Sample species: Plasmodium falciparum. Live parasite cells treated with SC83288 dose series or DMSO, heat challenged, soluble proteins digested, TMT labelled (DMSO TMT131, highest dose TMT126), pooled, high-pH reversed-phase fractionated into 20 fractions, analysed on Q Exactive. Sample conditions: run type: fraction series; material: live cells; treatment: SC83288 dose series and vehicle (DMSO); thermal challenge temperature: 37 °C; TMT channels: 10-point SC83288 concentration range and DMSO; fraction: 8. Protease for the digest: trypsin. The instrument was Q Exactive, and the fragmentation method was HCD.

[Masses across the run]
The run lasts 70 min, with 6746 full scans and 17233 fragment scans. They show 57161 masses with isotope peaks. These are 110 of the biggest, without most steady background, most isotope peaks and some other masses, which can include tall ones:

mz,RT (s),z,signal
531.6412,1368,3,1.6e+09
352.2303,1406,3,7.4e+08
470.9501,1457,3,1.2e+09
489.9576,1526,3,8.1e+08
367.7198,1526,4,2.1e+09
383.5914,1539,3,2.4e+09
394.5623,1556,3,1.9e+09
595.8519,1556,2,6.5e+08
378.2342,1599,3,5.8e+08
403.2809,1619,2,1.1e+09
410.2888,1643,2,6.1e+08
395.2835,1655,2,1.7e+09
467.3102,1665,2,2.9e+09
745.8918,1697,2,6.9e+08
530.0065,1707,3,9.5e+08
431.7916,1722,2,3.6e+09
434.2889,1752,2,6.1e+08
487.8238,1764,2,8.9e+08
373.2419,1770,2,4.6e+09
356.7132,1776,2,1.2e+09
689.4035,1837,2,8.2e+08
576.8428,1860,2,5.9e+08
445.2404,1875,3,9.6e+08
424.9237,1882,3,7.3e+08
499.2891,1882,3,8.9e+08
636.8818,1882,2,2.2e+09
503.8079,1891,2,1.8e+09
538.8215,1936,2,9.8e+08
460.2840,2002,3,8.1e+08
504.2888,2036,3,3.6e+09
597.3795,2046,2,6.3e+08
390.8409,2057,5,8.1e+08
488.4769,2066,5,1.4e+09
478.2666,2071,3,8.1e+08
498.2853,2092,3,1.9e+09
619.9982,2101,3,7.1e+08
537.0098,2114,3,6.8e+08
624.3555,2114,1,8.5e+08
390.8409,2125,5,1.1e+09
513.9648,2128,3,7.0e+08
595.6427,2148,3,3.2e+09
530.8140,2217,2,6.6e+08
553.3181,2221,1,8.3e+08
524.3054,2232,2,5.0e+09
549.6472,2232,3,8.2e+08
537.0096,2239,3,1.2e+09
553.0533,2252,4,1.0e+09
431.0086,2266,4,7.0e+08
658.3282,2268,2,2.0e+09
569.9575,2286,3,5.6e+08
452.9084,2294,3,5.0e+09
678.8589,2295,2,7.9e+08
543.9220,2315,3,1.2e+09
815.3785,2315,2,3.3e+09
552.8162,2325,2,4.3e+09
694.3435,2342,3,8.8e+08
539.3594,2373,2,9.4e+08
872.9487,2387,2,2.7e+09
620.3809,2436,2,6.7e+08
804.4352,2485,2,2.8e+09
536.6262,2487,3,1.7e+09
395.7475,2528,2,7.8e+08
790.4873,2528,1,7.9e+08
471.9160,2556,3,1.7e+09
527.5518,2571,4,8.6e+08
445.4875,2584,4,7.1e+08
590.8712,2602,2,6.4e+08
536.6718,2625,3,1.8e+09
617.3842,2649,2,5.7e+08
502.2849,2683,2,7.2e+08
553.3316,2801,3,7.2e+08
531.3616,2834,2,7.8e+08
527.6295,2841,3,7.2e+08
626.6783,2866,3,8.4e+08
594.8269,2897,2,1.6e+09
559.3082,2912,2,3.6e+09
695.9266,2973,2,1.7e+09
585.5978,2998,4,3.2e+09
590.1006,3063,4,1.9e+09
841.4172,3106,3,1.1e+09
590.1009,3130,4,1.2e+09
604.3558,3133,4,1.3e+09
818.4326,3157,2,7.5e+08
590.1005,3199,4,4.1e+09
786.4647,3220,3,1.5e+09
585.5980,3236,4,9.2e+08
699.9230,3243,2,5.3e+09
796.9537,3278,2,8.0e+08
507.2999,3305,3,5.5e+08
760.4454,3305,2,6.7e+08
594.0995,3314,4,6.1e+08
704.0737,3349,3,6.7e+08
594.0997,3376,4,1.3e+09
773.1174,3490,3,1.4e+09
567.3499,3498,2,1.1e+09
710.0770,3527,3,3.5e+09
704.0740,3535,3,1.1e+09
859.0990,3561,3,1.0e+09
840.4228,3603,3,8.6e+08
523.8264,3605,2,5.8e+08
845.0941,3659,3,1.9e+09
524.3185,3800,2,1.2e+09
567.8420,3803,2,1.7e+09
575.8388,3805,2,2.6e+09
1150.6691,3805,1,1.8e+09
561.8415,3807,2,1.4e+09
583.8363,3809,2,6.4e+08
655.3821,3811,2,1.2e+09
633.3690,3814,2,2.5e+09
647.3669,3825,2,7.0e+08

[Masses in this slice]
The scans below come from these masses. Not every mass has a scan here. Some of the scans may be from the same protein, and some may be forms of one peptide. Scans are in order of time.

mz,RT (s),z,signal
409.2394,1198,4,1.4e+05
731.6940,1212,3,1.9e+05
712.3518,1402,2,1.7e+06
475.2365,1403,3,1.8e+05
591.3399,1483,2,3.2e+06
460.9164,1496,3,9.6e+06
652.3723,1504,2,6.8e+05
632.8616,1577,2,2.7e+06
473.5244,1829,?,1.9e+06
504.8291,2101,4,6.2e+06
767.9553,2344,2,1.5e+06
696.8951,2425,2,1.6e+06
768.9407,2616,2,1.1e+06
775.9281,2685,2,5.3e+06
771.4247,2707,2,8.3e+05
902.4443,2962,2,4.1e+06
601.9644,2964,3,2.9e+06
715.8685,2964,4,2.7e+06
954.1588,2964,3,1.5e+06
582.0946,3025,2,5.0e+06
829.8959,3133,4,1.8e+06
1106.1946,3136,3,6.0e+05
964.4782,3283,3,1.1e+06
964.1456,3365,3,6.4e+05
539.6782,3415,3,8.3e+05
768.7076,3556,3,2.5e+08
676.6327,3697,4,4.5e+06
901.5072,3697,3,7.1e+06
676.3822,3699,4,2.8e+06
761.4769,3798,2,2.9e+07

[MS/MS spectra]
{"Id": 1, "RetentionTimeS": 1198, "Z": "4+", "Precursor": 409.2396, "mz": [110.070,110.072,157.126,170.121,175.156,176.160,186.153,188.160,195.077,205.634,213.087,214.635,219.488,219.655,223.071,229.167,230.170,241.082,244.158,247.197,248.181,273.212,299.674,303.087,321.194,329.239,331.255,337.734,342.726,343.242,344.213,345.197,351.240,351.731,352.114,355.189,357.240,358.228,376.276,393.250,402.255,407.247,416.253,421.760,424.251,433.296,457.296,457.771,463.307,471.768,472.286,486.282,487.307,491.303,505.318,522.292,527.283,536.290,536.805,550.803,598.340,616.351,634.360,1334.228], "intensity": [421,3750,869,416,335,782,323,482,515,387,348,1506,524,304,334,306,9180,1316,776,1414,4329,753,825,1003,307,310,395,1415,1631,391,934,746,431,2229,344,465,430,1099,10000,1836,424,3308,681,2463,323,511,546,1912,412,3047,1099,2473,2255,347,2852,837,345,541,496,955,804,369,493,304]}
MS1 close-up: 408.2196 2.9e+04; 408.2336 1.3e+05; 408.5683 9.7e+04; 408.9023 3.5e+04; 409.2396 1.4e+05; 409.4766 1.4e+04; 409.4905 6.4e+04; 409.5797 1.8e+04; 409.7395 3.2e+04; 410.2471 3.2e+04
Peak identities: no assignments
Sequence: no reliable match

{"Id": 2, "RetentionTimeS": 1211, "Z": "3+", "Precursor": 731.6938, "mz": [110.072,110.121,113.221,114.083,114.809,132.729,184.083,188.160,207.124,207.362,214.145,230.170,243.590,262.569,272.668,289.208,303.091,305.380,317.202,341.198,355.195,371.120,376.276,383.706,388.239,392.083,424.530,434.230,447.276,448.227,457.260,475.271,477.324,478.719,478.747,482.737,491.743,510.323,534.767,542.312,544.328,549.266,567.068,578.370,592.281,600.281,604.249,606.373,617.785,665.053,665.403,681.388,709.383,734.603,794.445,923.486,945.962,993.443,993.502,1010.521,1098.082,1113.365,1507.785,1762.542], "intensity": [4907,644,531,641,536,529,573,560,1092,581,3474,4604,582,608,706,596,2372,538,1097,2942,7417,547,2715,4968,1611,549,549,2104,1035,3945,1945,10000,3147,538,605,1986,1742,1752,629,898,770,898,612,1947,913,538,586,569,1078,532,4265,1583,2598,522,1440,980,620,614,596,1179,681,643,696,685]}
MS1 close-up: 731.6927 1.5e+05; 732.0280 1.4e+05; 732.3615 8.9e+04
Peak identities:
376.276,y1 +K(+229.16)
477.324,y2 +T
578.370,y3 +T
665.403,y4 +S
794.445,y5 +E
923.486,y6 +E
1010.521,y7 +S
317.202,b1 +(+229.16)-S
388.239,b2 +A
475.271,b3 +S
709.383,b5 +PH
355.195,b5^2
383.706,b6^2 +G
448.227,b7^2 +E
491.743,b8^2 +S
592.281,b10^2 +NS
993.502,y7-17
457.260,b3-18
482.737,b8-18^2
289.208,a1
447.276,a3
681.388,a5
110.072,H immonium
230.170,cleaved tag
Sequence: (+229.16)-SASPHGESNSSEESTTK(+229.16), high
From: Rhoptry-associated protein 1 (C5HEV6)

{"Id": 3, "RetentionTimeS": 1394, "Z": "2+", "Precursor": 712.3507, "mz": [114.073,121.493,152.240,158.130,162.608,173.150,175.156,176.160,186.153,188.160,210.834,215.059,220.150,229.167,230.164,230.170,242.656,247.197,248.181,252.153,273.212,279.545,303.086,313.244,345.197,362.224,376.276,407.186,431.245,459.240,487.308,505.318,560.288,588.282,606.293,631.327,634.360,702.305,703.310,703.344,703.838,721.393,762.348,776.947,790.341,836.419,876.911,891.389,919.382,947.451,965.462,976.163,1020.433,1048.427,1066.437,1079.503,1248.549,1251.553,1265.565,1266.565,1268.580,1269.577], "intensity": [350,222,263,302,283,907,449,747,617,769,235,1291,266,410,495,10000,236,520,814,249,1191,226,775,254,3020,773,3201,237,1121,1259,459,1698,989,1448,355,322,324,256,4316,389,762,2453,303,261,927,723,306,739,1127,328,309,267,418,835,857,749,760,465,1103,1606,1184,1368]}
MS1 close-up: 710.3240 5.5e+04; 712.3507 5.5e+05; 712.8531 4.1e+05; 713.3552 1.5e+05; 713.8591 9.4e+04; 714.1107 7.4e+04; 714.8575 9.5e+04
Peak identities:
376.276,y1 +K(+229.16)
505.318,y2 +E
634.360,y3 +E
721.393,y4 +S
836.419,y5 +N(+0.98)
965.462,y6 +E
1079.503,y7 +N
345.197,b1 +(+229.16)-D
459.240,b2 +N
588.282,b3 +E
703.310,b4 +N(+0.98)
790.341,b5 +S
919.382,b6 +E
1048.427,b7 +E
487.308,y2-18
947.451,y6-18
431.245,a2
560.288,a3
762.348,a5
891.389,a6
1020.433,a7
703.344,p-18^2
703.838,p-17^2
230.170,cleaved tag
Sequence: (+229.16)-DNEN(+0.98)SEEK(+229.16), high
From: Uncharacterized protein (PF3D7_1404900, Q8IM45)

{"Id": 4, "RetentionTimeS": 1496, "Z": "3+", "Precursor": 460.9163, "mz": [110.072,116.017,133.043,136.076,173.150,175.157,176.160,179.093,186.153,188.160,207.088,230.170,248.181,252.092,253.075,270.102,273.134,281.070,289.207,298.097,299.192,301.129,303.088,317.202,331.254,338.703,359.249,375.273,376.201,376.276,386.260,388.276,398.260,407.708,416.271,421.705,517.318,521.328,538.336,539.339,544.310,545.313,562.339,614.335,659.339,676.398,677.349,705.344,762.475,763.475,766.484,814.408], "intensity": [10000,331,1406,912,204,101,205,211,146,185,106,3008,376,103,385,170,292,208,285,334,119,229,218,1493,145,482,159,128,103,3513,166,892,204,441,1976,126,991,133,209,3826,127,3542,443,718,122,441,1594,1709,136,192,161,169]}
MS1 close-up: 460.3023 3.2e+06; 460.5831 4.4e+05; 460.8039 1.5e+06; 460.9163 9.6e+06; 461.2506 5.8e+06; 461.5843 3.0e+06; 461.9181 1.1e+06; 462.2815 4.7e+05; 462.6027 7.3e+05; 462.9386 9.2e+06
Peak identities:
376.276,y1 +K(+229.16)
539.339,y2 +Y
676.398,y3 +H
338.703,y3^2
317.202,b1 +(+229.16)-S
416.271,b2 +V
545.313,b3 +E
705.344,b4 +C(+57.02)
421.705,b5^2 +H
359.249,y1-17
521.328,y2-18
398.260,b2-18
289.207,a1
388.276,a2
517.318,a3
677.349,a4
270.102,C(+57.02)H-28 internal
273.134,HY-28 internal
298.097,C(+57.02)H internal
301.129,HY internal
110.072,H immonium
133.043,C(cam) immonium
136.076,Y immonium
230.170,cleaved tag
Sequence: (+229.16)-SVEC(+57.02)HYK(+229.16), high
From: Purine nucleoside phosphorylase (PNP, Q8T9Z7)

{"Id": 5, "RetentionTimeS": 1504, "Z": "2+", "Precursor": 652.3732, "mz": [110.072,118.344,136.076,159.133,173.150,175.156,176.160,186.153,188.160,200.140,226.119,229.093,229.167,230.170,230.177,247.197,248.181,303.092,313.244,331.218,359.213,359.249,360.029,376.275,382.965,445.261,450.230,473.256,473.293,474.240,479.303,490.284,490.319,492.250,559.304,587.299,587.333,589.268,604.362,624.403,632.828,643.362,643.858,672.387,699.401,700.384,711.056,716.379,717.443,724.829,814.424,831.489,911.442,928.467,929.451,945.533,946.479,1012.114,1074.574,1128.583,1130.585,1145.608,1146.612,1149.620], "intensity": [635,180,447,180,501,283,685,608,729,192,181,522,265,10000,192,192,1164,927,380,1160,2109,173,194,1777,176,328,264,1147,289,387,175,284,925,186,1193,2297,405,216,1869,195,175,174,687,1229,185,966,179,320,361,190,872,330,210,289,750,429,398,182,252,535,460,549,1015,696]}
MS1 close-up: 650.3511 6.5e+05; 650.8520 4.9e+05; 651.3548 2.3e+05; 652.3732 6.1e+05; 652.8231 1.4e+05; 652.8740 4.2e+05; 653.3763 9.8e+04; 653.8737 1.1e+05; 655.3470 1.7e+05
Peak identities:
376.275,y1 +K(+229.16)
490.319,y2 +N
604.362,y3 +N
717.443,y4 +I
831.489,y5 +N
945.533,y6 +N
359.213,b1 +(+229.16)-E
473.256,b2 +N
587.299,b3 +N
700.384,b4 +I
814.424,b5 +N
928.467,b6 +N
359.249,y1-17
473.293,y2-17
587.333,y3-17
911.442,b6-17
331.218,a1
445.261,a2
559.304,a3
672.387,a4
643.362,p-18^2
643.858,p-17^2
230.170,cleaved tag
Sequence: (+229.16)-ENNINNK(+229.16), fairly high
From: Protein PF3D7_1417600 (PF14_0175, Q8ILR9)

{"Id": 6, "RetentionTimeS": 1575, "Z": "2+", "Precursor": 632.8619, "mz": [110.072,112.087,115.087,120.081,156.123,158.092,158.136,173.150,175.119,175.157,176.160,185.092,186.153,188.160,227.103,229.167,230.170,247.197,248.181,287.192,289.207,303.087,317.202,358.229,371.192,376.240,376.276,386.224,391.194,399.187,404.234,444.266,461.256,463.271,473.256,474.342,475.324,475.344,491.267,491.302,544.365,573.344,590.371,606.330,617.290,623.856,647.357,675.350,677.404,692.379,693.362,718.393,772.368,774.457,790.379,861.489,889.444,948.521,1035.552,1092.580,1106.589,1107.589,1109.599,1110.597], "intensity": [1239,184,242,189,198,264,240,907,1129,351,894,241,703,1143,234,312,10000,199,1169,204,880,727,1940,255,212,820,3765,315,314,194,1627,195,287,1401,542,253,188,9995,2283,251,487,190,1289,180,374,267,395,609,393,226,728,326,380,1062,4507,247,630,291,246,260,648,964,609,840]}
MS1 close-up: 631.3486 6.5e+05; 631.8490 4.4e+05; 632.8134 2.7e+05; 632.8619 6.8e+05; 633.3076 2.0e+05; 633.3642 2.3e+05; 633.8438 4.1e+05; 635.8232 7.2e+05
Peak identities:
376.276,y1 +K(+229.16)
475.344,y2 +V
590.371,y3 +N(+0.98)
677.404,y4 +S
774.457,y5 +P
861.489,y6 +S
948.521,y7 +S
317.202,b1 +(+229.16)-S
404.234,b2 +S
491.267,b3 +S
675.350,b5 +PS
790.379,b6 +N(+0.98)
889.444,b7 +V
573.344,y3-17
386.224,b2-18
473.256,b3-18
772.368,b6-18
289.207,a1
376.240,a2
463.271,a3
647.357,a5
623.856,p-18^2
185.092,SP internal
399.187,PSN(+0.98)V internal
230.170,cleaved tag
Sequence: (+229.16)-SSSPSN(+0.98)VK(+229.16), high
From: Rhoptry-associated protein 1 (C5HEV6)

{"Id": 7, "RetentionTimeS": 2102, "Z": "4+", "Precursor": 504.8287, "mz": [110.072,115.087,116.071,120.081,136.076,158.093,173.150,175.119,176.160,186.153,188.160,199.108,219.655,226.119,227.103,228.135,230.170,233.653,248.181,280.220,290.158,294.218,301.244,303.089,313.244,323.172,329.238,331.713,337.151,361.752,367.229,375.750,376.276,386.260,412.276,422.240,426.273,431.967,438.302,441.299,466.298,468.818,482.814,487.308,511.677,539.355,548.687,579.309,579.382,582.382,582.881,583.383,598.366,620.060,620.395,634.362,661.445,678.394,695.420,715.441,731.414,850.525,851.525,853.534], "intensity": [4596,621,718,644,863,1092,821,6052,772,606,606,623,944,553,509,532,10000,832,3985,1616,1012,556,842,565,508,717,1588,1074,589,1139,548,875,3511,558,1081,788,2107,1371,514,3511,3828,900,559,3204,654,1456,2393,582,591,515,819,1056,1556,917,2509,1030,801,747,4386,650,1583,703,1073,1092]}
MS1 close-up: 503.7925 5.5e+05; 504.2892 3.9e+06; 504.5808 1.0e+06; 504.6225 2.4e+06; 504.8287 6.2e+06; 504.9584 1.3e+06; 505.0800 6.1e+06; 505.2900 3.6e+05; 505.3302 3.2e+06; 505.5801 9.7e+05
Peak identities:
175.119,y1 +R
598.366,y5
695.420,y6 +P
583.383,y8^2 +IK(+229.16)
715.441,y10^2 +YT
294.218,b1^2 +(+229.16)-K(+229.16)
375.750,b2^2 +Y
426.273,b3^2 +T
482.814,b4^2 +I
661.445,b5^2 +K(+229.16)
441.299,b5^3
548.687,b8^3 +PPQ
158.093,y1-17
678.394,y6-17
323.172,PPQ internal
422.240,PPQV internal
136.076,Y immonium
230.170,cleaved tag
Sequence: (+229.16)-K(+229.16)YTIK(+229.16)PPQVVR, high
From: Eukaryotic translation initiation factor 2 subunit beta (PF3D7_1010600, Q8IJT9)

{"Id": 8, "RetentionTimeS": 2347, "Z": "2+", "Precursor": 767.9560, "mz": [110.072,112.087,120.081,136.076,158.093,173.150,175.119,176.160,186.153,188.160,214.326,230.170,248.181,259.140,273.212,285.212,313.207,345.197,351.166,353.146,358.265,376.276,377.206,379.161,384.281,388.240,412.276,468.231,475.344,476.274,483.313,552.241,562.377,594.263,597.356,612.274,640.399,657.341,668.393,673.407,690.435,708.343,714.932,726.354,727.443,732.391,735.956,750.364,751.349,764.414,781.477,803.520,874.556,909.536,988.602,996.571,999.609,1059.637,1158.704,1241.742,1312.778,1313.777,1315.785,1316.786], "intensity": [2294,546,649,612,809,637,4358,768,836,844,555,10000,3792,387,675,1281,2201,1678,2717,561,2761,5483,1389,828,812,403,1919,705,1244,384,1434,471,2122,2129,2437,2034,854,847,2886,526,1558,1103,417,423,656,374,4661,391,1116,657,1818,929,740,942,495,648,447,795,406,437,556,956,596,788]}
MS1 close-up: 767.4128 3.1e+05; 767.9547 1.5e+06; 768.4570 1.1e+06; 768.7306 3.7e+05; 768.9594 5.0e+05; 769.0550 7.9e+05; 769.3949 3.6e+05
Peak identities:
376.276,y1 +K(+229.16)
475.344,y2 +V
562.377,y3 +S
690.435,y4 +Q
803.520,y5 +I
874.556,y6 +A
988.602,y7 +N
1059.637,y8 +A
1158.704,y9 +V
377.206,b1 +(+229.16)-M(+15.99)
476.274,b2 +V
732.391,b5 +ANA
358.265,y1-18
673.407,y4-17
412.276,b2-64
483.313,b3-64
597.356,b4-64
668.393,b5-64
781.477,b6-64
909.536,b7-64
996.571,b8-64
735.956,p-64^2
230.170,cleaved tag
Sequence: (+229.16)-M(+15.99)VANAIQSVK(+229.16), high
From: T-complex protein 1 subunit alpha (PF3D7_1132200, Q8II43)

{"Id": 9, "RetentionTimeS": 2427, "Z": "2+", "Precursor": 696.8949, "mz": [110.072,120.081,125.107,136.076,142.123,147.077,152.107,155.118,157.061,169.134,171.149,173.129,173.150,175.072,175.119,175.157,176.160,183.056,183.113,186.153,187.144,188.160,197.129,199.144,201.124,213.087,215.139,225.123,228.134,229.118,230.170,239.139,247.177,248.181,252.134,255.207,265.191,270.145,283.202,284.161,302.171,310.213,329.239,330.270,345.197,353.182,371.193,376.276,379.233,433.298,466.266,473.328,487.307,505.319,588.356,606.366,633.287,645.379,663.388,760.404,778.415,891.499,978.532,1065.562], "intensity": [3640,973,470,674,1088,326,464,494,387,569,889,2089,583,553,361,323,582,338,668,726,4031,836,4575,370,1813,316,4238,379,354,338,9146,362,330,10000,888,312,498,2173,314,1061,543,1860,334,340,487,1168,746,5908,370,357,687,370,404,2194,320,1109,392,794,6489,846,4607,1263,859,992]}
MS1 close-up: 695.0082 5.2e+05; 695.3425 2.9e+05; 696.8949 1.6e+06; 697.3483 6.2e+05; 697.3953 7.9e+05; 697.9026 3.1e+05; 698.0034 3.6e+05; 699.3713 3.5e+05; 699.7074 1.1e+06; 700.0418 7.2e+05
Peak identities:
376.276,y1 +K(+229.16)
505.319,y2 +E
606.366,y3 +T
663.388,y4 +G
778.415,y5 +D
891.499,y6 +I
978.532,y7 +S
1065.562,y8 +S
215.139,b2 +LT
487.307,y2-18
588.356,y3-18
645.379,y4-18
760.404,y5-18
197.129,b2-18
310.213,b3-18
187.144,a2
147.077,SS-28 internal
157.061,SS-18 internal
173.129,LS-28 internal
175.072,SS internal
183.113,LS-18 internal
201.124,LS internal
229.118,ID internal
284.161,TLS-18 internal
302.171,TLS internal
230.170,cleaved tag
Sequence: LTLSSIDGTEK(+229.16), high
From: T-complex protein 1 subunit alpha (PF3D7_1132200, Q8II43)

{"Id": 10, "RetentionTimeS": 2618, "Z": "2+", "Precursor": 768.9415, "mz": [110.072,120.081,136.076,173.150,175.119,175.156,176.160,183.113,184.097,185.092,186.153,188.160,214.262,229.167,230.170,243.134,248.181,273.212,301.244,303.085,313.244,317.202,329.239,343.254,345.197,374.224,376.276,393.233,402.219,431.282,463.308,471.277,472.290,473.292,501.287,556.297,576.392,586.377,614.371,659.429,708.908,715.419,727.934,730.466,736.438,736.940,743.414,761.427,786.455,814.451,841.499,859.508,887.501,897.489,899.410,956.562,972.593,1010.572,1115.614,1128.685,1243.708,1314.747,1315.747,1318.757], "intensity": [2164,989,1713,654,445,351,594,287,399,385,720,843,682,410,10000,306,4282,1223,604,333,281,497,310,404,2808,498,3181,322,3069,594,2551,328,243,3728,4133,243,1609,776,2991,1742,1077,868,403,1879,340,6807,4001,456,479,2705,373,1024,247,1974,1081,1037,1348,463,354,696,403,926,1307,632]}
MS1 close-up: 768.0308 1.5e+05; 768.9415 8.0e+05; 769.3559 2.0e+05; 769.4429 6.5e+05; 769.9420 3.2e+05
Peak identities:
376.276,y1 +K(+229.16)
463.308,y2 +S
576.392,y3 +I
345.197,b1 +(+229.16)-N(+0.98)
402.219,b2 +G
501.287,b3 +V
614.371,b4 +L
743.414,b5 +E
814.451,b6 +A
659.429,y4-64
730.466,y5-64
859.508,y6-64
972.593,y7-64
1128.685,y9-64
897.489,b7-64
1010.572,b8-64
317.202,a1
374.224,a2
473.292,a3
586.377,a4
715.419,a5
786.455,a6
736.940,p-64^2
230.170,cleaved tag
Sequence: (+229.16)-N(+0.98)GVLEAM(+15.99)ISK(+229.16), high
From: T-complex protein 1 subunit alpha (PF3D7_1132200, Q8II43)

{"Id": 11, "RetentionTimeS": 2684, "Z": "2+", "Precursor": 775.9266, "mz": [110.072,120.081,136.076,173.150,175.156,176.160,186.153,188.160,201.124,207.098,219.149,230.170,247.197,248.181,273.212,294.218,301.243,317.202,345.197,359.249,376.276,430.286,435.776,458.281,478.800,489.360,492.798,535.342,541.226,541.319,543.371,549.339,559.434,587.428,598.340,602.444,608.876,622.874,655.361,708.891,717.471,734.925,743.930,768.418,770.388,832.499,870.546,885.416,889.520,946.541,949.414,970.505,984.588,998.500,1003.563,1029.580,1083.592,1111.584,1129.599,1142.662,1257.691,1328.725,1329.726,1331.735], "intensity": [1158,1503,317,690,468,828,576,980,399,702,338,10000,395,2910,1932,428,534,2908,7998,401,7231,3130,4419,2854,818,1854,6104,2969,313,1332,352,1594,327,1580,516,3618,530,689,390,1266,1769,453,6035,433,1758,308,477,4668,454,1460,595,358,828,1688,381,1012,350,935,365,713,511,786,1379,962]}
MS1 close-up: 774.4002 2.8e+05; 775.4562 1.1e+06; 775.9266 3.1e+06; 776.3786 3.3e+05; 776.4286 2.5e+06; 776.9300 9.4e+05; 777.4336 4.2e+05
Peak identities:
376.276,y1 +K(+229.16)
489.360,y2 +I
602.444,y3 +L
717.471,y4 +D
832.499,y5 +D
889.520,y6 +G
946.541,y7 +G
345.197,b1 +(+229.16)-D
458.281,b2 +L
949.414,b7
359.249,y1-17
1029.580,y8-64
1142.662,y9-64
541.319,b3-64
598.340,b4-64
655.361,b5-64
770.388,b6-64
885.416,b7-64
998.500,b8-64
1111.584,b9-64
317.202,a1
430.286,a2
743.930,p-64^2
230.170,cleaved tag
Sequence: (+229.16)-DLM(+15.99)GGDDLIK(+229.16), high
From: Rhoptry-associated protein 1 (C5HEV6)

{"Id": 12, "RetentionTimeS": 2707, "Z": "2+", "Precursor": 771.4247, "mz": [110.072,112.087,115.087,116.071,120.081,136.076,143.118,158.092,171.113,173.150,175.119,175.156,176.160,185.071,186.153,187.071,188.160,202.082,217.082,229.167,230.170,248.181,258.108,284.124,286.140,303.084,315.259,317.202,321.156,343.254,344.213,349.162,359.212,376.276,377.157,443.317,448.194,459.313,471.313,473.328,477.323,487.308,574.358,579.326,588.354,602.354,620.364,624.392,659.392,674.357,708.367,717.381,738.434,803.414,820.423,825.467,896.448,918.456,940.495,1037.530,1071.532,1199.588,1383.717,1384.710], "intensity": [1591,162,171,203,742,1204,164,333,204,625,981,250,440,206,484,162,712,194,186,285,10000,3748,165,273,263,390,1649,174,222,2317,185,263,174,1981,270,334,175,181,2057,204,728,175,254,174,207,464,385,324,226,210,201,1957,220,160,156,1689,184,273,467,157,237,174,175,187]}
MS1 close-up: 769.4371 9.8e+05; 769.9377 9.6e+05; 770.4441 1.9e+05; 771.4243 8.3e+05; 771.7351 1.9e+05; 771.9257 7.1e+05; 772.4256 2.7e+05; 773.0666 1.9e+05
Peak identities:
376.276,y1 +K(+229.16)
477.323,y2 +T
624.392,y3 +F
738.434,y4 +N
825.467,y5 +S
940.495,y6 +N(+0.98)
1071.532,y7 +M
1199.588,y8 +Q
343.254,b1 +(+229.16)-I
471.313,b2 +Q
602.354,b3 +M
717.381,b4 +N(+0.98)
918.456,b6 +SN
459.313,y2-18
315.259,a1
443.317,a2
574.358,a3
120.081,F immonium
230.170,cleaved tag
Sequence: (+229.16)-IQMN(+0.98)SNFTK(+229.16), high
From: Acyl carrier protein (acpP, O77077)

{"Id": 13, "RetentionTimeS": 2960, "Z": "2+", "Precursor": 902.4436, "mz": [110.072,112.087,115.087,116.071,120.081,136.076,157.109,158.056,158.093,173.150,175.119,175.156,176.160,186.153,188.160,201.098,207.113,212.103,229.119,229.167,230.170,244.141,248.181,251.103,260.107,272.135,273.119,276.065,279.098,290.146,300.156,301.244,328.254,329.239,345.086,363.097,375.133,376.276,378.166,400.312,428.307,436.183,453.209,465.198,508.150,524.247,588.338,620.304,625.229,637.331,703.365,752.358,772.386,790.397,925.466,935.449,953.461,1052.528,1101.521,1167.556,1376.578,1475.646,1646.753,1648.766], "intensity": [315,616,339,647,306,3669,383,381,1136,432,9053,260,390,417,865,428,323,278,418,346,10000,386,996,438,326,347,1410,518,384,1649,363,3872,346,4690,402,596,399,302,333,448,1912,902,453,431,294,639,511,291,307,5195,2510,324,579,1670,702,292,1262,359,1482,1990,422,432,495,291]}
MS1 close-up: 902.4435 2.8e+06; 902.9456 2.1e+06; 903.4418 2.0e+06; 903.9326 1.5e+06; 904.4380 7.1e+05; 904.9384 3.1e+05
Peak identities:
175.119,y1 +R
290.146,y2 +N(+0.98)
453.209,y3 +Y
524.247,y4 +A
637.331,y5 +L
752.358,y6 +D
1101.521,y9 +SYV
1376.578,y11 +C(+57.02)D
1475.646,y12 +V
329.239,b1 +(+229.16)-V
428.307,b2 +V
588.338,b3 +C(+57.02)
703.365,b4 +D
790.397,b5 +S
953.461,b6 +Y
1052.528,b7 +V
1167.556,b8 +D
157.109,y1-18
158.093,y1-17
272.135,y2-18
273.119,y2-17
436.183,y3-17
620.304,y5-17
772.386,b5-18
935.449,b6-18
301.244,a1
400.312,a2
925.466,a6
229.119,DL internal
251.103,SY internal
260.107,VC(+57.02) internal
276.065,C(+57.02)D internal
279.098,YN(+0.98) internal
300.156,DLA internal
345.086,C(+57.02)DS-18 internal
363.097,C(+57.02)DS internal
375.133,VC(+57.02)D internal
378.166,YVD internal
465.198,DSYV internal
112.087,R-17 immonium
136.076,Y immonium
230.170,cleaved tag
Sequence: (+229.16)-VVC(+57.02)DSYVDLAYN(+0.98)R, high
From: Purine nucleoside phosphorylase (PNP, Q8T9Z7)

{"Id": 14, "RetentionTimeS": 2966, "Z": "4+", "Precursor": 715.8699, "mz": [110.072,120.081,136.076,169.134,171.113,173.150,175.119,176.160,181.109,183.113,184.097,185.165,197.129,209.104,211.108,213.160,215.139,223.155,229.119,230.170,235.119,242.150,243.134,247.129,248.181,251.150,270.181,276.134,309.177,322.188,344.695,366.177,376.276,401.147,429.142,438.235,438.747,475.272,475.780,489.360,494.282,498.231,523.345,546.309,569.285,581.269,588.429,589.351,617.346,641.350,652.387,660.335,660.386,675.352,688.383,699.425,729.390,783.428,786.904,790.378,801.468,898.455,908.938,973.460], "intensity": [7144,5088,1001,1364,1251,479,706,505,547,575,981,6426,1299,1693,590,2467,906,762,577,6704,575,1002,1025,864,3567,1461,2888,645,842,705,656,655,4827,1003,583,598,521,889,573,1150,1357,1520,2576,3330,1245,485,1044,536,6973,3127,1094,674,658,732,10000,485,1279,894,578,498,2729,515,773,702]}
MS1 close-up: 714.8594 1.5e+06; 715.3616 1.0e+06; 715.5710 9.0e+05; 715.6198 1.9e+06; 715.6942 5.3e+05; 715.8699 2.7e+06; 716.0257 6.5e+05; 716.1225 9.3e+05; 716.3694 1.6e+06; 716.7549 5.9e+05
Peak identities:
376.276,y1 +K(+229.16)
523.345,y2 +F
652.387,y3 +E
783.428,y4 +M
898.455,y5 +D
729.390,y8^2 +SK(+229.16)D
786.904,y9^2 +D
908.938,y11^2 +ED
973.460,y12^2 +E
475.272,b3 +(+229.16)-SAS
546.309,b4 +A
617.346,b5 +A
688.383,b6 +A
801.468,b7 +I
589.351,a5
660.386,a6
675.352,DDSK(+229.16) internal
120.081,F immonium
230.170,cleaved tag
Sequence: (+229.16)-SASAAAILEEDDSK(+229.16)DDMEFK(+229.16) picked at isotope +1, high
From: Rhoptry-associated protein 1 (C5HEV6)

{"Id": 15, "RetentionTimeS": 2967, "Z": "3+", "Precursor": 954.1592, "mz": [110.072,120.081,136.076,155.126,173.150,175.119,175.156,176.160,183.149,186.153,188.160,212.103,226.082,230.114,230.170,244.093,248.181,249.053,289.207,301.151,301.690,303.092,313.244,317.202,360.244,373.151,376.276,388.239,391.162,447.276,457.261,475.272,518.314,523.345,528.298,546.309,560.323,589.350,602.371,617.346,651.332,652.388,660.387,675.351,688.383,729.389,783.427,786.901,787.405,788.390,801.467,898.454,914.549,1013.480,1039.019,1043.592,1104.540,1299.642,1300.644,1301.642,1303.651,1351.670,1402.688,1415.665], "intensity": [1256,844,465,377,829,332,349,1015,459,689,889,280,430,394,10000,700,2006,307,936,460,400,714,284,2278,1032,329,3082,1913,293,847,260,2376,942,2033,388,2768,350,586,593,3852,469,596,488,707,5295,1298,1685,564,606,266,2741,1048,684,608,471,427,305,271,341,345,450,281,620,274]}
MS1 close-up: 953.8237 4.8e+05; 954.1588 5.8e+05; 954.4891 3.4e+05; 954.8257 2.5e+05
Peak identities:
376.276,y1 +K(+229.16)
523.345,y2 +F
652.388,y3 +E
783.427,y4 +M
898.454,y5 +D
1013.480,y6 +D
729.389,y8^2 +SK(+229.16)
786.901,y9^2 +D
317.202,b1 +(+229.16)-S
388.239,b2 +A
475.272,b3 +S
546.309,b4 +A
617.346,b5 +A
688.383,b6 +A
801.467,b7 +I
914.549,b8 +L
1043.592,b9 +E
1402.688,b12 +EDD
1039.019,b16^2
1104.540,b17^2 +M
457.261,b3-18
528.298,b4-18
289.207,a1
360.244,a2
447.276,a3
518.314,a4
589.350,a5
660.387,a6
212.103,ASA-18 internal
230.114,ASA internal
301.151,ASAA internal
560.323,DSK(+229.16) internal
675.351,DDSK(+229.16) internal
120.081,F immonium
230.170,cleaved tag
787.405,y9^2 13C
Sequence: (+229.16)-SASAAAILEEDDSK(+229.16)DDMEFK(+229.16) picked at isotope +1, high
From: Rhoptry-associated protein 1 (C5HEV6)

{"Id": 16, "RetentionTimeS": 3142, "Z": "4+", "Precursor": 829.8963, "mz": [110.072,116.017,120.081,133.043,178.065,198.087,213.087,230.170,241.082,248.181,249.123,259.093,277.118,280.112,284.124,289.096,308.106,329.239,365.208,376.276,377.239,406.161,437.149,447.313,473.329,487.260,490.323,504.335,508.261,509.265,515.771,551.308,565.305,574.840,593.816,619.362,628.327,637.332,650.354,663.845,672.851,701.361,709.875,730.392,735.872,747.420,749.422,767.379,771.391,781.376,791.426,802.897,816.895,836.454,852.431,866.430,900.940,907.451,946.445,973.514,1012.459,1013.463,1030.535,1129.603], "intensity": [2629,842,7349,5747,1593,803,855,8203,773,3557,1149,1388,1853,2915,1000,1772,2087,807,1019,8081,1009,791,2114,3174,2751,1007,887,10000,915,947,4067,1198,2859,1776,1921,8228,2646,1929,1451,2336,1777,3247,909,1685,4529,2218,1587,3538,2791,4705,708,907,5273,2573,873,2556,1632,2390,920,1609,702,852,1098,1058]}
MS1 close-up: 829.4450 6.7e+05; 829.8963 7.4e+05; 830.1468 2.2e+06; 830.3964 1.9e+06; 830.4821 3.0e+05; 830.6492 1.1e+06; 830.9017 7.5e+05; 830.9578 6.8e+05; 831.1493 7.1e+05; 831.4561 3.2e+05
Peak identities:
376.276,y1 +K(+229.16)
447.313,y2 +A
504.335,y3 +G
619.362,y4 +N(+0.98)
747.420,y5 +Q
907.451,y6 +C(+57.02)
377.239,b1 +(+229.16)-F
490.323,b2 +L
650.354,b3 +C(+57.02)
749.422,b4 +V
836.454,b5 +S
973.514,b6 +H
487.260,b6^2
1030.535,b7 +G
515.771,b7^2
1129.603,b8 +V
565.305,b8^2
593.816,b9^2 +G
637.332,b10^2 +S
672.851,b11^2 +A
701.361,b12^2 +G
781.376,b13^2 +C(+57.02)
816.895,b14^2 +A
866.430,b15^2 +V
946.445,b16^2 +C(+57.02)
730.392,y5-17
1013.463,y16-18^2
628.327,b10-18^2
663.845,b11-18^2
241.082,EE-18 internal
249.123,FE-28 internal
259.093,EE internal
277.118,FE internal
280.112,C(+57.02)F-28 internal
289.096,C(+57.02)Q internal
308.106,C(+57.02)F internal
406.161,FEE internal
437.149,C(+57.02)FE internal
110.072,H immonium
120.081,F immonium
133.043,C(cam) immonium
230.170,cleaved tag
Sequence: (+229.16)-FLC(+57.02)VSHGVGSAGC(+57.02)AVC(+57.02)FEELC(+57.02)QN(+0.98)GAK(+229.16), high
From: Purine nucleoside phosphorylase (PNP, Q8T9Z7)

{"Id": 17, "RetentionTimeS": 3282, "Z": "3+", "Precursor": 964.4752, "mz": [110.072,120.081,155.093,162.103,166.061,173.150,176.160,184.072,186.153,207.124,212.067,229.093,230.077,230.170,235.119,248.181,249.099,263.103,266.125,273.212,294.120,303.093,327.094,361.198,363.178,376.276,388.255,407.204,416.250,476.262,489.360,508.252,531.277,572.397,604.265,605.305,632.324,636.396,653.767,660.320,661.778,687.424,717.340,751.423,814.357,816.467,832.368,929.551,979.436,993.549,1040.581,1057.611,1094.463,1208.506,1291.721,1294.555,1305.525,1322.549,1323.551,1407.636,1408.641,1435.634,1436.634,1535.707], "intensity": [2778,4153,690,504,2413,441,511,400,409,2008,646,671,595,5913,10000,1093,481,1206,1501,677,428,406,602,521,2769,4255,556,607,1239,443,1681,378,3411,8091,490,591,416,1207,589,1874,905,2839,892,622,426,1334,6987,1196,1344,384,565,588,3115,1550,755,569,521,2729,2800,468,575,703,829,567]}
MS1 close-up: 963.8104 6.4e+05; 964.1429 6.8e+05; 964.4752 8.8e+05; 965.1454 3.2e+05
Peak identities:
376.276,y1 +K(+229.16)
489.360,y2 +I
636.396,y3 +M(+15.99)
751.423,y4 +N(+0.98)
993.549,y6 +LE
416.250,b1 +(+229.16)-W
531.277,b2 +D
660.320,b3 +E
717.340,b4 +G
832.368,b5 +D
979.436,b6 +F
1094.463,b7 +D
1208.506,b8 +N
1322.549,b9 +N
1435.634,b10 +L
572.397,y3-64
687.424,y4-64
816.467,y5-64
929.551,y6-64
1057.611,y7-64
1291.721,y9-64
814.357,b5-18
1305.525,b9-17
388.255,a1
632.324,a3
1294.555,a9
1407.636,a10
207.124,PH-28 internal
229.093,NN internal
230.077,DN internal
235.119,PH internal
263.103,DF internal
266.125,HQ internal
363.178,PHQ internal
476.262,PHQL internal
508.252,HQLE internal
605.305,PHQLE internal
110.072,H immonium
120.081,F immonium
230.170,cleaved tag
1323.551,b9 13C
1408.641,a10 13C
1436.634,b10 13C
Sequence: (+229.16)-WDEGDFDNNLVPHQLEN(+0.98)M(+15.99)IK(+229.16) picked at isotope +2, fairly high
From: Purine nucleoside phosphorylase (PNP, Q8T9Z7)

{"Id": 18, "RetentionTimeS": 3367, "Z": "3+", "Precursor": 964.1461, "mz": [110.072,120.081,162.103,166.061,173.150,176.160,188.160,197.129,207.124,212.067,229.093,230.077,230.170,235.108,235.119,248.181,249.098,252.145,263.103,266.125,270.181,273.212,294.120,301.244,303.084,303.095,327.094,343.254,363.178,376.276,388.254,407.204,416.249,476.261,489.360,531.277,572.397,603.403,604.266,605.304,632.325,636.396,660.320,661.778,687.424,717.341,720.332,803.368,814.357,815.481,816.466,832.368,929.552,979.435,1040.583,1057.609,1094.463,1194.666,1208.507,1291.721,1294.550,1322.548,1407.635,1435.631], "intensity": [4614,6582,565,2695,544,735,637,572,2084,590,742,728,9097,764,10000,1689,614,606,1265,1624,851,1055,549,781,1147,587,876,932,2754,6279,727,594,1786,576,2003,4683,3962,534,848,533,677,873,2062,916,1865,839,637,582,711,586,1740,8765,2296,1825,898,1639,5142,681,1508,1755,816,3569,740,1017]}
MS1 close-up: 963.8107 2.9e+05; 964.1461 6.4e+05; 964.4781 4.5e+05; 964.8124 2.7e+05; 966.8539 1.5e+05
Peak identities:
376.276,y1 +K(+229.16)
489.360,y2 +I
636.396,y3 +M(+15.99)
416.249,b1 +(+229.16)-W
531.277,b2 +D
660.320,b3 +E
717.341,b4 +G
832.368,b5 +D
979.435,b6 +F
1094.463,b7 +D
1208.507,b8 +N
1322.548,b9 +N
1435.631,b10 +L
572.397,y3-64
687.424,y4-64
816.466,y5-64
929.552,y6-64
1057.609,y7-64
1194.666,y8-64
1291.721,y9-64
814.357,b5-18
388.254,a1
632.325,a3
1294.550,a9
1407.635,a10
197.129,VP internal
207.124,PH-28 internal
229.093,NN internal
230.077,DN internal
235.108,DF-28 internal
235.119,PH internal
263.103,DF internal
266.125,HQ internal
363.178,PHQ internal
476.261,PHQL internal
605.304,PHQLE internal
720.332,PHQLEN(+0.98) internal
110.072,H immonium
120.081,F immonium
230.170,cleaved tag
Sequence: (+229.16)-WDEGDFDNNLVPHQLEN(+0.98)M(+15.99)IK(+229.16) picked at isotope +1, low or (+229.16)-WDEGDFDNNLVPHQ(+0.98)LENM(+15.99)IK(+229.16) picked at isotope +1, very low or (+229.16)-WDEGDFDNNLVPHQLENM(+15.99)IK(+229.16) picked at isotope +2, very low
From: Purine nucleoside phosphorylase (PNP, Q8T9Z7)

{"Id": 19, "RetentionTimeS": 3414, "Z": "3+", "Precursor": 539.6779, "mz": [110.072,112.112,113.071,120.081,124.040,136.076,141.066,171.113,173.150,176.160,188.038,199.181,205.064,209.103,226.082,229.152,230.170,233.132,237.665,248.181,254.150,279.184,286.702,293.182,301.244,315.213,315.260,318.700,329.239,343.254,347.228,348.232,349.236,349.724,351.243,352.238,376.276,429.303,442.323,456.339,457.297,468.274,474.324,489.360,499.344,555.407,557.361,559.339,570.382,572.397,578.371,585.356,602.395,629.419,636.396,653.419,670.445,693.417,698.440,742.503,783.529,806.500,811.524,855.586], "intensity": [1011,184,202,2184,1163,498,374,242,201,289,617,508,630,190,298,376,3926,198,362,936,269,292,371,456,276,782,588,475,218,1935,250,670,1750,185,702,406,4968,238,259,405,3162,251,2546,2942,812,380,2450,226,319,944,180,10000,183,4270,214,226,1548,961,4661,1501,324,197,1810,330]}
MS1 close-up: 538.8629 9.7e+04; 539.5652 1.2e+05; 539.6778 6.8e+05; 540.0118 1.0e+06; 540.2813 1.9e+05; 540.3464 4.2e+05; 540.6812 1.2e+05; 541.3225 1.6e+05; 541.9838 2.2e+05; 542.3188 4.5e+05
Peak identities:
376.276,y1 +K(+229.16)
489.360,y2 +L
636.396,y3 +M(+15.99)
318.700,y3^2
693.417,y4 +G
806.500,y5 +I
343.254,b1 +(+229.16)-L
457.297,b2 +N
585.356,b3 +Q
698.440,b4 +I
811.524,b5 +L
572.397,y3-64
286.702,y3-64^2
629.419,y4-64
742.503,y5-64
855.586,y6-64
315.260,a1
429.303,a2
557.361,a3
670.445,a4
783.529,a5
171.113,IG internal
205.064,GM(+15.99) internal
230.170,cleaved tag
Sequence: (+229.16)-LNQILIGM(+15.99)LK(+229.16), high
From: Uncharacterized protein (PF3D7_1404900, Q8IM45)

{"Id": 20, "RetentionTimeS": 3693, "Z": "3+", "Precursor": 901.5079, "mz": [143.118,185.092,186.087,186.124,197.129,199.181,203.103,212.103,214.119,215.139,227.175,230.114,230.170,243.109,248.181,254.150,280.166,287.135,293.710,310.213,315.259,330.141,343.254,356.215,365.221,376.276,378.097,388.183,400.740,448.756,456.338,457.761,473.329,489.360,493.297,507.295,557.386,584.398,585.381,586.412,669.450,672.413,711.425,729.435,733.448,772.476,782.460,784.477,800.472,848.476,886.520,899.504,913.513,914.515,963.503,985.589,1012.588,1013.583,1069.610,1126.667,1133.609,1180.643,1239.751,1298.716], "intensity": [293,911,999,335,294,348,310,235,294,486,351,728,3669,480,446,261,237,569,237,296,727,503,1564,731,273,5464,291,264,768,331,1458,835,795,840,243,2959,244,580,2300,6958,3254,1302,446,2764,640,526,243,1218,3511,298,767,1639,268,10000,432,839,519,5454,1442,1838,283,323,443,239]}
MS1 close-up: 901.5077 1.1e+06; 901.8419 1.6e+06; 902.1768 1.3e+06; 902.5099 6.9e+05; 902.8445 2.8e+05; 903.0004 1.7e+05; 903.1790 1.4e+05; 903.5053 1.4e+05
Peak identities:
376.276,y1 +K(+229.16)
489.360,y2 +L
586.412,y3 +P
293.710,y3^2
733.448,y4 +M(+15.99)
848.476,y5 +D
963.503,y6 +D
1133.609,y8 +GI
1180.643,y20^2
343.254,b1 +(+229.16)-I
456.338,b2 +L
585.381,b3 +E
672.413,b4 +S
729.435,b5 +G
800.472,b6 +A
914.515,b7 +N
1013.583,b8 +V
1126.667,b9 +I
1239.751,b10 +L
669.450,y4-64
784.477,y5-64
899.504,y6-64
1012.588,y7-64
1069.610,y8-64
1298.716,y10-64
711.425,b5-18
782.460,b6-18
315.259,a1
557.386,a3
772.476,a6
886.520,a7
985.589,a8
185.092,TT-18 internal
186.087,AN internal
186.124,NV-28 internal
197.129,LT-18 internal
199.181,IL-28 internal
203.103,TT internal
212.103,TQ-18 internal
214.119,NV internal
215.139,LT internal
227.175,IL internal
230.114,TQ internal
243.109,GAN internal
287.135,TQG internal
330.141,SGAN internal
378.097,DDM(+15.99) internal
388.183,TTQG internal
230.170,cleaved tag
Sequence: (+229.16)-ILESGANVILTTQGIDDM(+15.99)PLK(+229.16), high
From: T-complex protein 1 subunit alpha (PF3D7_1132200, Q8II43)

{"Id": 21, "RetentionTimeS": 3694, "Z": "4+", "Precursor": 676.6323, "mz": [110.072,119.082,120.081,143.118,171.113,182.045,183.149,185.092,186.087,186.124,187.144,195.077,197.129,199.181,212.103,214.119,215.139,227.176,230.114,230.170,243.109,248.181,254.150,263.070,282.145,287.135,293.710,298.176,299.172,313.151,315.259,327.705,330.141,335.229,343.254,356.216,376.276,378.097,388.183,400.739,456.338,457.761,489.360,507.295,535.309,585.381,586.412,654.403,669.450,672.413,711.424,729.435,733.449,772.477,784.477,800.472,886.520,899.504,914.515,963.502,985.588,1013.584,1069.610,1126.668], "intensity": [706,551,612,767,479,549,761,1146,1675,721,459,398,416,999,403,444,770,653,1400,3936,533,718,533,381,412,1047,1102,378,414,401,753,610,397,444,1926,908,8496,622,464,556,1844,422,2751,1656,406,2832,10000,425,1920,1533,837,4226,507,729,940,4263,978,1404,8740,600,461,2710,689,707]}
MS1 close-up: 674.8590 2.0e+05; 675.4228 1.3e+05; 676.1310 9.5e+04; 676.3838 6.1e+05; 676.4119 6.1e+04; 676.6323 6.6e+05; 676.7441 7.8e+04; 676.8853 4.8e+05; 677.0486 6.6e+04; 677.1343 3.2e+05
Peak identities:
376.276,y1 +K(+229.16)
489.360,y2 +L
586.412,y3 +P
293.710,y3^2
733.449,y4 +M(+15.99)
963.502,y6 +DD
343.254,b1 +(+229.16)-I
456.338,b2 +L
585.381,b3 +E
672.413,b4 +S
729.435,b5 +G
800.472,b6 +A
914.515,b7 +N
1013.584,b8 +V
1126.668,b9 +I
669.450,y4-64
784.477,y5-64
899.504,y6-64
1069.610,y8-64
654.403,b4-18
711.424,b5-18
315.259,a1
772.477,a6
886.520,a7
985.588,a8
143.118,GI-28 internal
171.113,GI internal
186.087,AN internal
186.124,NV-28 internal
187.144,LT-28 internal
197.129,LT-18 internal
199.181,IL-28 internal
212.103,TQ-18 internal
214.119,NV internal
215.139,LT internal
227.176,IL internal
230.114,TQ internal
243.109,GAN internal
263.070,DM(+15.99) internal
287.135,TQG internal
299.172,QGI internal
330.141,SGAN internal
378.097,DDM(+15.99) internal
388.183,TTQG internal
230.170,cleaved tag
Sequence: (+229.16)-ILESGANVILTTQGIDDM(+15.99)PLK(+229.16) picked at isotope +1, high
From: T-complex protein 1 subunit alpha (PF3D7_1132200, Q8II43)

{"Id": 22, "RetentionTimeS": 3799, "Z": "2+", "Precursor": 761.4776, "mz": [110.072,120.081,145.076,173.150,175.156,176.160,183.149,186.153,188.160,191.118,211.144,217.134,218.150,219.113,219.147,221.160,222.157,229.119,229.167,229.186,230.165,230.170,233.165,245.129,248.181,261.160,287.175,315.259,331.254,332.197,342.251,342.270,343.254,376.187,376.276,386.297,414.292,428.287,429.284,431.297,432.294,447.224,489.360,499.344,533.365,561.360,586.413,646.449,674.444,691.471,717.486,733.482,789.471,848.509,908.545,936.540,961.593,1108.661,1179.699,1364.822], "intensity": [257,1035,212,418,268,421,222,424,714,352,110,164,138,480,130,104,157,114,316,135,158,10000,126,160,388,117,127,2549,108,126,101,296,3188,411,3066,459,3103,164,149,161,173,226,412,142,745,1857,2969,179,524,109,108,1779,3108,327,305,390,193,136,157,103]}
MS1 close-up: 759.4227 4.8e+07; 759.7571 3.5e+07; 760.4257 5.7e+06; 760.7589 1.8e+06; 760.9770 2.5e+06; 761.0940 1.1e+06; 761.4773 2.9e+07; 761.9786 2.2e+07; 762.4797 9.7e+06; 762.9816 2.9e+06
Peak identities:
376.276,y1 +K(+229.16)
489.360,y2 +L
586.413,y3 +P
733.482,y4 +F
848.509,y5 +D
961.593,y6 +L
1108.661,y7 +F
1179.699,y8 +A
343.254,b1 +(+229.16)-I
414.292,b2 +A
561.360,b3 +F
674.444,b4 +L
789.471,b5 +D
936.540,b6 +F
315.259,a1
386.297,a2
533.365,a3
646.449,a4
908.545,a6
183.149,PL-28 internal
191.118,AF-28 internal
211.144,PL internal
217.134,FP-28 internal
219.113,AF internal
229.119,LD internal
233.165,FL-28 internal
245.129,FP internal
261.160,FL internal
332.197,AFL internal
376.187,FLD internal
447.224,AFLD internal
120.081,F immonium
230.170,cleaved tag
Sequence: (+229.16)-IAFLDFPLK(+229.16), high
From: T-complex protein 1 subunit alpha (PF3D7_1132200, Q8II43)

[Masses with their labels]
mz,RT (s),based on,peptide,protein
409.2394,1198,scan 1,no label,-
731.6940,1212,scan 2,(+229.16)-SASPHGESNSSEESTTK(+229.16),Rhoptry-associated protein 1 (C5HEV6)
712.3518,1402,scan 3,(+229.16)-DNEN(+0.98)SEEK(+229.16),Uncharacterized protein (Q8IM45)
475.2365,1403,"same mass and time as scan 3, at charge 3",(+229.16)-DNEN(+0.98)SEEK(+229.16),Uncharacterized protein (Q8IM45)
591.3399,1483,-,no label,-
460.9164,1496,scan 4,(+229.16)-SVEC(+57.02)HYK(+229.16),PNP
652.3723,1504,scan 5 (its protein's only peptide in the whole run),(+229.16)-ENNINNK(+229.16),PF14_0175 (rests on one peptide)
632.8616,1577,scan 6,(+229.16)-SSSPSN(+0.98)VK(+229.16),Rhoptry-associated protein 1 (C5HEV6)
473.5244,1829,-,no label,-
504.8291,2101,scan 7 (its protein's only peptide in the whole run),(+229.16)-K(+229.16)YTIK(+229.16)PPQVVR,Eukaryotic translation initiation factor 2 subunit beta (Q8IJT9) (rests on one peptide)
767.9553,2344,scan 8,(+229.16)-M(+15.99)VANAIQSVK(+229.16),T-complex protein 1 subunit alpha (Q8II43)
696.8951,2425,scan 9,LTLSSIDGTEK(+229.16),T-complex protein 1 subunit alpha (Q8II43)
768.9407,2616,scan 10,(+229.16)-N(+0.98)GVLEAM(+15.99)ISK(+229.16),T-complex protein 1 subunit alpha (Q8II43)
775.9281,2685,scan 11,(+229.16)-DLM(+15.99)GGDDLIK(+229.16),Rhoptry-associated protein 1 (C5HEV6)
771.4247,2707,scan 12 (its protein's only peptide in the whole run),(+229.16)-IQMN(+0.98)SNFTK(+229.16),acpP (rests on one peptide)
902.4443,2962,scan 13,(+229.16)-VVC(+57.02)DSYVDLAYN(+0.98)R,PNP
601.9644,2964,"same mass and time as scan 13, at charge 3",(+229.16)-VVC(+57.02)DSYVDLAYN(+0.98)R,PNP
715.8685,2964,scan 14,(+229.16)-SASAAAILEEDDSK(+229.16)DDMEFK(+229.16) picked at isotope +1,Rhoptry-associated protein 1 (C5HEV6)
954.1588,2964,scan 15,(+229.16)-SASAAAILEEDDSK(+229.16)DDMEFK(+229.16) picked at isotope +1,Rhoptry-associated protein 1 (C5HEV6)
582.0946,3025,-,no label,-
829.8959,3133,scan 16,(+229.16)-FLC(+57.02)VSHGVGSAGC(+57.02)AVC(+57.02)FEELC(+57.02)QN(+0.98)GAK(+229.16),PNP
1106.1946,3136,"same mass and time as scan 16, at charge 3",(+229.16)-FLC(+57.02)VSHGVGSAGC(+57.02)AVC(+57.02)FEELC(+57.02)QN(+0.98)GAK(+229.16),PNP
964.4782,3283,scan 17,(+229.16)-WDEGDFDNNLVPHQLEN(+0.98)M(+15.99)IK(+229.16) picked at isotope +2,PNP
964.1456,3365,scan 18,(+229.16)-WDEGDFDNNLVPHQLEN(+0.98)M(+15.99)IK(+229.16) picked at isotope +1 (uncertain),PNP
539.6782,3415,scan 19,(+229.16)-LNQILIGM(+15.99)LK(+229.16),Uncharacterized protein (Q8IM45)
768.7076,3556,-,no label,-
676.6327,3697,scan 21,(+229.16)-ILESGANVILTTQGIDDM(+15.99)PLK(+229.16) picked at isotope +1,T-complex protein 1 subunit alpha (Q8II43)
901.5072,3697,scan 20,(+229.16)-ILESGANVILTTQGIDDM(+15.99)PLK(+229.16),T-complex protein 1 subunit alpha (Q8II43)
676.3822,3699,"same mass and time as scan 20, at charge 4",(+229.16)-ILESGANVILTTQGIDDM(+15.99)PLK(+229.16),T-complex protein 1 subunit alpha (Q8II43)
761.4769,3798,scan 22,(+229.16)-IAFLDFPLK(+229.16),T-complex protein 1 subunit alpha (Q8II43)

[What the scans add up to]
- Scans 2, 6, 11, 14 and 15: 4 peptides of Rhoptry-associated protein 1 (C5HEV6). These scans cover residues 102-121, 150-174 and 477-486 of its 785 residues.
- Scans 3 and 19: 2 peptides of Uncharacterized protein (PF3D7_1404900, Q8IM45). These scans cover residues 153-160 and 200-209 of its 297 residues.
- Scans 4, 13, 16, 17 and 18: 4 peptides of Purine nucleoside phosphorylase (PNP, Q8T9Z7). These scans cover residues 33-45, 49-55, 59-84 and 212-231 of its 245 residues.
- Scans 8, 9, 10, 20, 21 and 22: 5 peptides of T-complex protein 1 subunit alpha (PF3D7_1132200, Q8II43). These scans cover residues 169-178, 232-240, 276-296, 327-337 and 501-510 of its 544 residues.